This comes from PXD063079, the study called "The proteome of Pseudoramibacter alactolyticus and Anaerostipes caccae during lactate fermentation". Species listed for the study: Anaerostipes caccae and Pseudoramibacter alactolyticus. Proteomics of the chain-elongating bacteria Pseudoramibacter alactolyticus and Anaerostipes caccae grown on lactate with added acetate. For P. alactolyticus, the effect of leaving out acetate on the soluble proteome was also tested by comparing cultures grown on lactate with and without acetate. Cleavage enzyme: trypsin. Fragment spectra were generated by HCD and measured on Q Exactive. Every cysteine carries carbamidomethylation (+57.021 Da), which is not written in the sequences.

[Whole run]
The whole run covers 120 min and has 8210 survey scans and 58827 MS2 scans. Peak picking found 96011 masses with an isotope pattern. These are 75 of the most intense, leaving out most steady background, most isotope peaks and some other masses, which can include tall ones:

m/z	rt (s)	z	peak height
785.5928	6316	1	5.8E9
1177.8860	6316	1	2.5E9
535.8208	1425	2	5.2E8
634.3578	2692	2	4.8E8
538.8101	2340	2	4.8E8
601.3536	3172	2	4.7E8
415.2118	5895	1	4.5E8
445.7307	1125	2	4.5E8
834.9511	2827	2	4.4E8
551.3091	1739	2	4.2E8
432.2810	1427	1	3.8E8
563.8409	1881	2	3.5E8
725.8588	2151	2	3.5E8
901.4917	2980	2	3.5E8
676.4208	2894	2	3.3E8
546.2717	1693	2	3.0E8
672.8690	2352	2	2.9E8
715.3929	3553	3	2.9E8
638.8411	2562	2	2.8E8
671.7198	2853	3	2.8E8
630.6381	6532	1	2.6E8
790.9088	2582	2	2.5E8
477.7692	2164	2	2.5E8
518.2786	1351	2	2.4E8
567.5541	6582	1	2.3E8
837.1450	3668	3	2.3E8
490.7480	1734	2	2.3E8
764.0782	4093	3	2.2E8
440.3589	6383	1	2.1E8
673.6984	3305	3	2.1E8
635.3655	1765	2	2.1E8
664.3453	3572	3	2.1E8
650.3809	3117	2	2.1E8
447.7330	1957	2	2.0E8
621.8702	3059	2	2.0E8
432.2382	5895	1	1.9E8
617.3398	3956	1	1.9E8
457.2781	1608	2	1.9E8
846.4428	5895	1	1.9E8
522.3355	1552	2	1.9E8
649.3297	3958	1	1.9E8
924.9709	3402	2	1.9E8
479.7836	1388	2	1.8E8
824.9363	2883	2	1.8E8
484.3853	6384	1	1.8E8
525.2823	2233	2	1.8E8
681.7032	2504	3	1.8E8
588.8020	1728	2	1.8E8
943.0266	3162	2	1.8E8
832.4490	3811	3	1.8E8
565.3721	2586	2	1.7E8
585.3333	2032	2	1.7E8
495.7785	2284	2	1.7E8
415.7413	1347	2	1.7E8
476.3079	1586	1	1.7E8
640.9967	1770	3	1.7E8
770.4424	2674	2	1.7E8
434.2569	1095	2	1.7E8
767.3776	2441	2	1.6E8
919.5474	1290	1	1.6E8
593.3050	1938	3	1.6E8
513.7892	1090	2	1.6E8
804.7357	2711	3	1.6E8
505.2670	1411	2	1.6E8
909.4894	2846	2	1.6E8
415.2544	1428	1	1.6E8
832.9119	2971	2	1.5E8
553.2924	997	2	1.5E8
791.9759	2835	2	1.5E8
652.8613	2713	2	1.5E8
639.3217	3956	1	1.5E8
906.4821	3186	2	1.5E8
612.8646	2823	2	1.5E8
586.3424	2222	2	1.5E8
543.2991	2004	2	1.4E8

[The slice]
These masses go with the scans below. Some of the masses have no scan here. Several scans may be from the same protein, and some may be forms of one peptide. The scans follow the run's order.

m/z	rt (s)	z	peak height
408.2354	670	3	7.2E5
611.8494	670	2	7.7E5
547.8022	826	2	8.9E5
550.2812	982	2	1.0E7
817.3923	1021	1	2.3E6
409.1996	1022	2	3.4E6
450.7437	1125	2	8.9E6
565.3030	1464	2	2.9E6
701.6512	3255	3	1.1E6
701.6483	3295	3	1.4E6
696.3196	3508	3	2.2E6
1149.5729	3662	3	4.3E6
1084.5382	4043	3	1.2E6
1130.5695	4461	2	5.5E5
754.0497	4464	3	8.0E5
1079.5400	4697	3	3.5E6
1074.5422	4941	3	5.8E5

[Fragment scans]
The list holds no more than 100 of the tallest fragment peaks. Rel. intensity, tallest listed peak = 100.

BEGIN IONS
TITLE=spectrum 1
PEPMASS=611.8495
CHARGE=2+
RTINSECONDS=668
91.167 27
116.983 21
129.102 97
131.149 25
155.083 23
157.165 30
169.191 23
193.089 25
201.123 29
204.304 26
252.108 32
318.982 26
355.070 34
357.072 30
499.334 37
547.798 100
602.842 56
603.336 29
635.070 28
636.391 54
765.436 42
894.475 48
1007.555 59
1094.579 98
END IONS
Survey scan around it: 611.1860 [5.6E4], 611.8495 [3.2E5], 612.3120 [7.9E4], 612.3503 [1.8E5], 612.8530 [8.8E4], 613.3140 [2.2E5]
Match: KSLEEHRPVK
Certainty: 99%
Peak assignments: 547.798 = y9^2+, 1094.579 = y9, 129.102 = y1-18, 1007.555 = y8, 602.842 = parent-18^2+, 636.391 = y5, 894.475 = y7, 765.436 = y6, 499.334 = y4, 201.123 = internal SL, 603.336 = parent-17^2+

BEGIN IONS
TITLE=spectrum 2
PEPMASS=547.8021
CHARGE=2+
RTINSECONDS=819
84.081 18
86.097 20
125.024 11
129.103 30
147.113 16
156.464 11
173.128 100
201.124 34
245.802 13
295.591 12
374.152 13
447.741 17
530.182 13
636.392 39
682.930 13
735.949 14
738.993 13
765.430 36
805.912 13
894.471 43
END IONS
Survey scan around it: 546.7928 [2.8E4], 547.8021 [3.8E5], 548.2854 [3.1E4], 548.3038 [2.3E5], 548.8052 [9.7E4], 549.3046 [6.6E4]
Against scan 1, this peptide measures about 128.09 Da lighter. Recurring here: that scan's y5, y6 and y7.
Match: SLEEHRPVK
Certainty: 99%
Peak assignments: 173.128 = a2, 894.471 = y7, 636.392 = y5, 765.430 = y6, 201.124 = b2, 129.103 = y1-18, 86.097 = imm. L/I, 84.081 = imm. K-17, 447.741 = y7^2+, 147.113 = y1

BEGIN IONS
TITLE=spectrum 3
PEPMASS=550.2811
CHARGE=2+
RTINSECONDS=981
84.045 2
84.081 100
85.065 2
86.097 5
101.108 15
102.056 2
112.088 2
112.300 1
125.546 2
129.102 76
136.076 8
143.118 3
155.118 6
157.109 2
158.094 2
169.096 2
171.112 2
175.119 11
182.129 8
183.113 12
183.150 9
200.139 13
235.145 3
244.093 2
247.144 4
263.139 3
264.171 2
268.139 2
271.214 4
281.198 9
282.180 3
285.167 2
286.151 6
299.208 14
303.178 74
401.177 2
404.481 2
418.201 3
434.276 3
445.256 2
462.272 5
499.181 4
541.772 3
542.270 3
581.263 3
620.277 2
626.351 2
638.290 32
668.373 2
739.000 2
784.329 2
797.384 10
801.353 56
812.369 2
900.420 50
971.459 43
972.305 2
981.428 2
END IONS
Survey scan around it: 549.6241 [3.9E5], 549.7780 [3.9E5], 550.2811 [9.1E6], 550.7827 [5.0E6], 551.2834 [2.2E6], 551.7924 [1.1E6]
Match: KAVYGYDQR
Certainty: 99%
Peak assignments: 84.081 = imm. K-17, 303.178 = y2, 801.353 = y6, 900.420 = y7, 971.459 = y8, 638.290 = y5, 101.108 = a1, 299.208 = b3, 200.139 = b2, 183.113 = b2-17, 175.119 = y1, 797.384 = b7, 281.198 = b3-18, 182.129 = b2-18, 136.076 = imm. Y, 286.151 = y2-17, 462.272 = b4, 271.214 = a3, 499.181 = internal YGYD, 263.139 = internal VY, 581.263 = y4, 282.180 = b3-17, 434.276 = a4, 235.145 = internal VY-28, 143.118 = internal AV-28, 418.201 = y3, 542.270 = parent-17^2+ iso1, 541.772 = parent-17^2+, 157.109 = y1-18, 401.177 = y6^2+, 285.167 = y2-18, 158.094 = y1-17, 784.329 = y6-17, 171.112 = internal AV, 112.088 = imm. R-17, 244.093 = internal DQ, 84.045 = imm. Q-17, 620.277 = y5-18

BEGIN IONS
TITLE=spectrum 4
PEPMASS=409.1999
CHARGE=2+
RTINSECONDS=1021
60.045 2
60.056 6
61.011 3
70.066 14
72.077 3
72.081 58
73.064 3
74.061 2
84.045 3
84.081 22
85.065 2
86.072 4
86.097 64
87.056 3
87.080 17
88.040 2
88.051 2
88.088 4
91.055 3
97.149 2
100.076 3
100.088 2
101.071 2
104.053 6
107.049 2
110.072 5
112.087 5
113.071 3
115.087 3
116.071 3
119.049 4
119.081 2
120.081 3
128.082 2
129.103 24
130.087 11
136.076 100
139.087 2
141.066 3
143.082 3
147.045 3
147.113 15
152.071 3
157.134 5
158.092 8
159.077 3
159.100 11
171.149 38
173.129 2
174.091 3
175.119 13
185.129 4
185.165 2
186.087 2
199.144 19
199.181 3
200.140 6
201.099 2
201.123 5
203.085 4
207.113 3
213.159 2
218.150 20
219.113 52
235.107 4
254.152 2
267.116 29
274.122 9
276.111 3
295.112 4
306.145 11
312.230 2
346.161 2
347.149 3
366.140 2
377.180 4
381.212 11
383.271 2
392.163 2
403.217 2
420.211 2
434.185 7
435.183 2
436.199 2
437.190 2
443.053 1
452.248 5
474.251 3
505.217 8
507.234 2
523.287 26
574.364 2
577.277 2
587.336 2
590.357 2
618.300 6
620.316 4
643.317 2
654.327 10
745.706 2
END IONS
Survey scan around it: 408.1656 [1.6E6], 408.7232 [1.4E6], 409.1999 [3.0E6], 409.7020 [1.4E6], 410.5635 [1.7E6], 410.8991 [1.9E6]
Match: YMAAYAK
Certainty: 99%
Peak assignments: 136.076 = imm. Y, 267.116 = a2, 523.287 = y5, 129.103 = y1-18, 84.081 = imm. K-17, 218.150 = y2, 147.113 = y1, 306.145 = internal AAY, 381.212 = y3, 130.087 = y1-17, 654.327 = y6, 274.122 = internal MAA, 104.053 = imm. M, 200.140 = y2-18, 452.248 = y4, 201.123 = y2-17, 377.180 = internal AAYA, 295.112 = b2, 437.190 = b4

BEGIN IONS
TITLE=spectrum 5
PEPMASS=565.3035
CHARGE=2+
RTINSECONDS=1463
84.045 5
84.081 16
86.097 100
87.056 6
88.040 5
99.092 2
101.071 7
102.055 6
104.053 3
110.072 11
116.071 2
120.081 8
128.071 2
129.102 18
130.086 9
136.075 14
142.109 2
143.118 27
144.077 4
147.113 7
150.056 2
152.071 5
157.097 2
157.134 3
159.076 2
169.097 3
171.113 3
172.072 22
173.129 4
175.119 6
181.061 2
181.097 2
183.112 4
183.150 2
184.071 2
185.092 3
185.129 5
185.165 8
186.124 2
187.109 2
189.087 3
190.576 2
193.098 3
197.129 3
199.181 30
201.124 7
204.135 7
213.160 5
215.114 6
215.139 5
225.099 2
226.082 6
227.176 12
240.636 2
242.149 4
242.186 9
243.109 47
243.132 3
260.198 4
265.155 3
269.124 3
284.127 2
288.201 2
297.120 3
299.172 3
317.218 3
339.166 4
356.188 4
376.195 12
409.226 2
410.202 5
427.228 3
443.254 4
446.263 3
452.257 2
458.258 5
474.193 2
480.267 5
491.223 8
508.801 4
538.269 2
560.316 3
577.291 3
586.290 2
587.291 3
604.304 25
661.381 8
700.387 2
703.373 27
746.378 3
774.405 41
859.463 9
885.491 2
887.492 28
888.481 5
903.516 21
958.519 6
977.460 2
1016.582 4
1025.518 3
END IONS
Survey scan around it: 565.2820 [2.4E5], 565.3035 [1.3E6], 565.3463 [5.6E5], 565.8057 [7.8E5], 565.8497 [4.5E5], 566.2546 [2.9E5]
Match: NGALAVIDNSR
Certainty: 99%
Peak assignments: 86.097 = imm. L/I, 243.109 = b3, 774.405 = y7, 887.492 = y8, 703.373 = y6, 143.118 = internal AV-28, 604.304 = y5, 172.072 = b2, 376.195 = y3, 491.223 = y4, 185.165 = internal VI-28, 175.119 = y1, 215.114 = a3, 226.082 = b3-17, 87.056 = a1, 958.519 = y9, 213.160 = internal VI, 88.040 = imm. D, 185.129 = internal AL, 410.202 = b5-17, 144.077 = a2, 339.166 = b4-17, 356.188 = b4, 242.149 = internal GAL, 171.113 = internal AV, 157.134 = internal AL-28, 427.228 = b5, 586.290 = y5-18, 409.226 = b5-18, 225.099 = b3-18, 474.193 = y4-17

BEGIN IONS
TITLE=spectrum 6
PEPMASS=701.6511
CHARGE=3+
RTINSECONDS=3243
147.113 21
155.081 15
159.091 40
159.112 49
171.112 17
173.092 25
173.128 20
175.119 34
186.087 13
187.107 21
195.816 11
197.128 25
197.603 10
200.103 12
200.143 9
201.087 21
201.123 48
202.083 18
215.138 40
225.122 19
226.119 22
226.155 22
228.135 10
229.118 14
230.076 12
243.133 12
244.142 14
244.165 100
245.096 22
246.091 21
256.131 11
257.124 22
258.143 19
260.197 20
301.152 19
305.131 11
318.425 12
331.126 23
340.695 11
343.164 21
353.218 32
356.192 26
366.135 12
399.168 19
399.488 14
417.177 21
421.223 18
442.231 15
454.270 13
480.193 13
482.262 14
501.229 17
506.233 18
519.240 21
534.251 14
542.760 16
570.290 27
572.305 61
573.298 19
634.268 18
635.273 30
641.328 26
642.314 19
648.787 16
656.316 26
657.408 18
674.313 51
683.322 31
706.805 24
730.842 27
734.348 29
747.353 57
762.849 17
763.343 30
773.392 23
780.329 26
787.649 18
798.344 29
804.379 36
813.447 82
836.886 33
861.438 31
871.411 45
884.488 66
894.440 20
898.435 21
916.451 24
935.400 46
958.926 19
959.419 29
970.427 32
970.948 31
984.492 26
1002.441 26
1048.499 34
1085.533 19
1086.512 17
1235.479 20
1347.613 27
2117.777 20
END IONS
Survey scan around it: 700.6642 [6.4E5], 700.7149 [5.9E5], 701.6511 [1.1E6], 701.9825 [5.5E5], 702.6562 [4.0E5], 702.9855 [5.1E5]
Match: VSGGMFLDM[+15.9949]TIHDFDM[+15.9949]VR
Certainty: 99%
Peak assignments: 159.112 = a2, 935.400 = y7, 871.411 = y7-64, 175.119 = y1, 1048.499 = y8, 683.322 = y5, 734.348 = y6-64, 798.344 = y6, 959.419 = y16^2+ iso1, 1002.441 = y17^2+, 780.329 = y6-18, 984.492 = y8-64, 226.119 = b3-18, 187.107 = b2, 1085.533 = y9-64, 301.152 = b4, 958.926 = y16^2+, 421.223 = y3, 762.849 = y12^2+, 648.787 = y10^2+

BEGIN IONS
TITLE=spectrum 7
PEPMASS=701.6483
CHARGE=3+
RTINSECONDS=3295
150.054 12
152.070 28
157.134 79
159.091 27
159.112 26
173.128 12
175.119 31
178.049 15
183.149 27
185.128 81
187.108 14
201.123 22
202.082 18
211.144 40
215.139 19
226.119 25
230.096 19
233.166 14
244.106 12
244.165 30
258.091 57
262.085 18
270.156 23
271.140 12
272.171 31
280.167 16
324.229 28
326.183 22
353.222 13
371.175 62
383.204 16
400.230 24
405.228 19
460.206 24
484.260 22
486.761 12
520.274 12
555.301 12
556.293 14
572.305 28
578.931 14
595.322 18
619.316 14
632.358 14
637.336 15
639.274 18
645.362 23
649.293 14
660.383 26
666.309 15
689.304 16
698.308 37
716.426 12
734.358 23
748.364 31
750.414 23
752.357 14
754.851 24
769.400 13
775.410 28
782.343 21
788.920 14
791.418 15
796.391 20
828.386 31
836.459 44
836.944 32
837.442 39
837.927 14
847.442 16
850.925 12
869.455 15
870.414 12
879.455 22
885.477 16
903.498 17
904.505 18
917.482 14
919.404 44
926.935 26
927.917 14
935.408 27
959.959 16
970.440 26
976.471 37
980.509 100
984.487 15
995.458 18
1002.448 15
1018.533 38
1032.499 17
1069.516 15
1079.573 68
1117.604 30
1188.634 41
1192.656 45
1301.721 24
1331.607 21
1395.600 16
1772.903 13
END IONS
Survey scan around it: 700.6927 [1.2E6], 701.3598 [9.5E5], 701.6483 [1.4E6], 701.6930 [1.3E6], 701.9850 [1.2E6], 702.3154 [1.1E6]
The same precursor as scan 6. A modification may sit on another residue here, which would move the fragments between the two sites. The peaks in common include scan 6's b2, y1 and y17^2+.
Match: VSGGM[+15.9949]FLDM[+15.9949]TIHDFDMVR
Certainty: 90%
Peak assignments: 919.404 = y7, 698.308 = y11^2+, 828.386 = y13^2+, 175.119 = y1, 970.440 = y17-64^2+, 159.112 = a2, 226.119 = b3-18, 460.206 = y7^2+, 754.851 = y12^2+, 1331.607 = y11-64, 782.343 = y6, 405.228 = y3, 1032.499 = y8, 689.304 = y11-18^2+, 1395.600 = y11, 1002.448 = y17^2+, 666.309 = y11-64^2+, 187.108 = b2

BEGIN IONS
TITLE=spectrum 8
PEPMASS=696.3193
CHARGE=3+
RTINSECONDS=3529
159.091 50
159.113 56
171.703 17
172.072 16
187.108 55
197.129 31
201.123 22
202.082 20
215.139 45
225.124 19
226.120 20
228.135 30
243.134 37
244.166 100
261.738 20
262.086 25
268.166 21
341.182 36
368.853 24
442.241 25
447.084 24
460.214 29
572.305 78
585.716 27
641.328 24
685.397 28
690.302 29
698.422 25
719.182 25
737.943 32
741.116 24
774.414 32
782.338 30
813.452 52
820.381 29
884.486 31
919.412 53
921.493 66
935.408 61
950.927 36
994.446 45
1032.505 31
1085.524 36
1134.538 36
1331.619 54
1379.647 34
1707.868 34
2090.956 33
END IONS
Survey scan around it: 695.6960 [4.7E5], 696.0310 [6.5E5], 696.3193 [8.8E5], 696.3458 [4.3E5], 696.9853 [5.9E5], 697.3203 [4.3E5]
Against scan 7, the neutral mass is about 15.99 Da lighter. Recurring here: that scan's b2, y6, y7, y7^2+ and y8. Moved by the same mass, divided by the ion's charge: that scan's y11^2+ to 690.302, y13^2+ to 820.381, y17^2+ to 994.446.
Match: VSGGM[+15.9949]FLDMTIHDFDMVR
Certainty: 85%
Peak assignments: 159.113 = a2, 187.108 = b2, 919.412 = y7, 994.446 = y17^2+, 950.927 = y16^2+, 1032.505 = y8, 782.338 = y6, 460.214 = y7^2+, 690.302 = y11^2+, 820.381 = y13^2+, 262.086 = internal GGM[+15.9949], 202.082 = internal SGG, 226.120 = b3-18

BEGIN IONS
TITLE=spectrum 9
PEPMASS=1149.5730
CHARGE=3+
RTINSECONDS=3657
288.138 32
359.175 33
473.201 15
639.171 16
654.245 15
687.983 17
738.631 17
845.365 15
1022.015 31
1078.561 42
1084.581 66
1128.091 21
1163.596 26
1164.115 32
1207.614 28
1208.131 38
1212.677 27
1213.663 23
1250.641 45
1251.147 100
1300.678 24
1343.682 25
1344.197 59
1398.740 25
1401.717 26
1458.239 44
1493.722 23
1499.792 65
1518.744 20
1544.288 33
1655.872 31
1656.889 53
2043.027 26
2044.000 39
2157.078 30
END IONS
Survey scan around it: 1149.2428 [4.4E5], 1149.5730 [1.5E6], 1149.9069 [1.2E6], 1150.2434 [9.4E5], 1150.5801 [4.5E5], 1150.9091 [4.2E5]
Match: GMVATANDSVSSAVISNADGVTGEKPLYFFLER at M+1
Certainty: 90%
Peak assignments: 1251.147 = y23^2+ iso1, 1084.581 = y8, 1499.792 = y12, 1656.889 = y14 iso1, 1250.641 = y23^2+, 1458.239 = y27^2+, 1078.561 = y19^2+, 359.175 = b4, 288.138 = b3, 1022.015 = y18^2+, 1655.872 = y14, 1212.677 = y9, 1163.596 = y21^2+, 2043.027 = y18, 1398.740 = y11, 1343.682 = y25^2+, 1128.091 = y20^2+

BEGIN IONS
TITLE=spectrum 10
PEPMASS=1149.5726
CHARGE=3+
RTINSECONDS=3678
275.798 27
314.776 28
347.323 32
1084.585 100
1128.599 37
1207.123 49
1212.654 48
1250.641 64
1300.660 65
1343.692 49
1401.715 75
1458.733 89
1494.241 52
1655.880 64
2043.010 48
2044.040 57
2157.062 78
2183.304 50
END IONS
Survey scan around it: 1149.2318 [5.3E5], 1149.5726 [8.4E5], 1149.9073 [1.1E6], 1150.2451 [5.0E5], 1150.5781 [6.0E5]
Match: GMVATAN[+0.9840]DSVSSAVISNADGVTGEKPLYFFLER
Certainty: 55%
Other possibilities: GMVATANDSVSSAVISNADGVTGEKPLYFFLER at M+1 (confidence 25%)
Peak assignments, taking the likeliest candidate: 1084.585 = y8, 1458.733 = y27^2+, 1250.641 = y23^2+, 1655.880 = y14, 1494.241 = y28^2+, 1207.123 = y22^2+, 1343.692 = y25^2+, 2043.010 = y18

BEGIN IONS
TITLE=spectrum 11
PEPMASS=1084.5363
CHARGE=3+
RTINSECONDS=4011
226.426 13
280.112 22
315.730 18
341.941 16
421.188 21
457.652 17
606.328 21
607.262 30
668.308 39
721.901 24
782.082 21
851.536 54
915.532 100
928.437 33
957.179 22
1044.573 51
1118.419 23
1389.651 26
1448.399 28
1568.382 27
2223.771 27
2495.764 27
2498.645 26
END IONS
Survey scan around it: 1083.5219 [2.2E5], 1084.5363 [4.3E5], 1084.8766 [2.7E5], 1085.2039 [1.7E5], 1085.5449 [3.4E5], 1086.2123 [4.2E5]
Match: CFIDAIEKDTDTPLGVM[+15.9949]DGLEPVLM[+15.9949]GLAAK
Certainty: 60%
Peak assignments: 915.532 = y9, 851.536 = y9-64, 1044.573 = y10, 607.262 = b5, 280.112 = a2, 421.188 = b3, 606.328 = y6

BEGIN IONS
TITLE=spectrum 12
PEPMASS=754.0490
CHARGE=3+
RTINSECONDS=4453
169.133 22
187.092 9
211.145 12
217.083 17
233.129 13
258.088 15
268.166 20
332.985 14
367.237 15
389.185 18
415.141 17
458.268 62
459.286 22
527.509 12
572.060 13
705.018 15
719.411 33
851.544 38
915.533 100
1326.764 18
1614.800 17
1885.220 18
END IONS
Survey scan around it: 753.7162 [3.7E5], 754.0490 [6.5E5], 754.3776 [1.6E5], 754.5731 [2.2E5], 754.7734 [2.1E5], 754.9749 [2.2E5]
Match: DTDTPLGVMDGLEPVLM[+15.9949]GLAAK at M+1
Certainty: 60%
Peak assignments: 915.533 = y9, 458.268 = y9^2+, 719.411 = y7, 459.286 = y5, 268.166 = internal PLG, 389.185 = internal M[+15.9949]GLA, 217.083 = b2, 415.141 = b4-18, 367.237 = internal PLGV, 211.145 = internal PL

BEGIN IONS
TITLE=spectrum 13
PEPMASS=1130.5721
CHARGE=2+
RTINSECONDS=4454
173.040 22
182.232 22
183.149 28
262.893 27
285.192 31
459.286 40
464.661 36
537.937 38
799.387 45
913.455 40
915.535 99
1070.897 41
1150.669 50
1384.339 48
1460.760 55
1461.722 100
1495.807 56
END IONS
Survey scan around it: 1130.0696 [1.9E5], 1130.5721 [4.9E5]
Match: DTDTPLGVMDGLEPVLM[+15.9949]GLAAK at M+1
Certainty: 55%
Peak assignments: 915.535 = y9, 1460.760 = y14, 799.387 = b8, 459.286 = y5

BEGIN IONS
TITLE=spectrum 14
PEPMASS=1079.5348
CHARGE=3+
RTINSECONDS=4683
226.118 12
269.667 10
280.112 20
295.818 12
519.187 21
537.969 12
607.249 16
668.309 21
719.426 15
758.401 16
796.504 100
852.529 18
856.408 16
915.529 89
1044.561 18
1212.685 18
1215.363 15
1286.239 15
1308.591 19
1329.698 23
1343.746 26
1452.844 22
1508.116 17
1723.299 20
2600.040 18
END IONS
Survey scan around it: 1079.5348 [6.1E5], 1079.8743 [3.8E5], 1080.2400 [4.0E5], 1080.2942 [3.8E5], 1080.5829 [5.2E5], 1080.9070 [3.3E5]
Match: CFIDAIEKDTDTPLGVMDGLEPVLM[+15.9949]GLAAK at M+1
Certainty: 55%
Peak assignments: 915.529 = y9, 1329.698 = y13, 280.112 = a2, 1308.591 = b11, 1044.561 = y10, 607.249 = b5, 719.426 = y7

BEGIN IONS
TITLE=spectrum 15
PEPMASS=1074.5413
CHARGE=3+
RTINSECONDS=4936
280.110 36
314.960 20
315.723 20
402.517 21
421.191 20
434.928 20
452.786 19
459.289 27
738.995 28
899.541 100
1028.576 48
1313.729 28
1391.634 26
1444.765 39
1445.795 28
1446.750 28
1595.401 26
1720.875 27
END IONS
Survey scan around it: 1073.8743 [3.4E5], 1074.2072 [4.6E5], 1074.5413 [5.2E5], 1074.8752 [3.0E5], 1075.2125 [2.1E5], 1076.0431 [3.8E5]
Match: CFIDAIEKDTDTPLGVMDGLEPVLMGLAAK at M+2
Certainty: 60%
Peak assignments: 899.541 = y9, 1028.576 = y10, 1444.765 = y14, 280.110 = a2, 1313.729 = y13, 459.289 = y5, 1391.634 = b12-18, 421.191 = b3

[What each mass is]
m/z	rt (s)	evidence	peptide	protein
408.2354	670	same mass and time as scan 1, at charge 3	KSLEEHRPVK	Oxidoreductase, NAD-binding domain protein (B0MFP2)
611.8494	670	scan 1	KSLEEHRPVK	Oxidoreductase, NAD-binding domain protein (B0MFP2)
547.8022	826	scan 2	SLEEHRPVK	Oxidoreductase, NAD-binding domain protein (B0MFP2)
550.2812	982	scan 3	KAVYGYDQR	Oxidoreductase, NAD-binding domain protein (B0MFP2)
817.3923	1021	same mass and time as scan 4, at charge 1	YMAAYAK	Oxidoreductase, NAD-binding domain protein (B0MFP2)
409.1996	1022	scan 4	YMAAYAK	Oxidoreductase, NAD-binding domain protein (B0MFP2)
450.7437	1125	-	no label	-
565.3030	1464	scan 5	NGALAVIDNSR	Oxidoreductase, NAD-binding domain protein (B0MFP2)
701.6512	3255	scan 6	VSGGMFLDM[+15.9949]TIHDFDM[+15.9949]VR	Oxidoreductase, NAD-binding domain protein (B0MFP2)
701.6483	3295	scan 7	VSGGM[+15.9949]FLDM[+15.9949]TIHDFDMVR	Oxidoreductase, NAD-binding domain protein (B0MFP2)
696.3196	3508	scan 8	VSGGM[+15.9949]FLDMTIHDFDMVR	Oxidoreductase, NAD-binding domain protein (B0MFP2)
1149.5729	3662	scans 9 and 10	GMVATANDSVSSAVISNADGVTGEKPLYFFLER at M+1	Oxidoreductase, NAD-binding domain protein (B0MFP2)
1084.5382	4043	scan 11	CFIDAIEKDTDTPLGVM[+15.9949]DGLEPVLM[+15.9949]GLAAK (uncertain)	Oxidoreductase, NAD-binding domain protein (B0MFP2), if the peptide is right
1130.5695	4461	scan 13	DTDTPLGVMDGLEPVLM[+15.9949]GLAAK at M+1 (uncertain)	Oxidoreductase, NAD-binding domain protein (B0MFP2), if the peptide is right
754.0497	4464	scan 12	DTDTPLGVMDGLEPVLM[+15.9949]GLAAK at M+1 (uncertain)	Oxidoreductase, NAD-binding domain protein (B0MFP2), if the peptide is right
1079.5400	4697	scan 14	CFIDAIEKDTDTPLGVMDGLEPVLM[+15.9949]GLAAK at M+1 (uncertain)	Oxidoreductase, NAD-binding domain protein (B0MFP2), if the peptide is right
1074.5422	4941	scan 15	CFIDAIEKDTDTPLGVMDGLEPVLMGLAAK at M+2 (uncertain)	Oxidoreductase, NAD-binding domain protein (B0MFP2), if the peptide is right

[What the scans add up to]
- Scans 1, 2, 3, 4, 5, 6, 7, 8, 9 and 10: 7 peptides of Oxidoreductase, NAD-binding domain protein (ANACAC_02141, B0MFP2, Anaerostipes caccae). These scans cover residues 166-183, 222-241, 249-288 and 322-331 of its 337 residues. Scans 11, 12, 13, 14 and 15 may belong here too.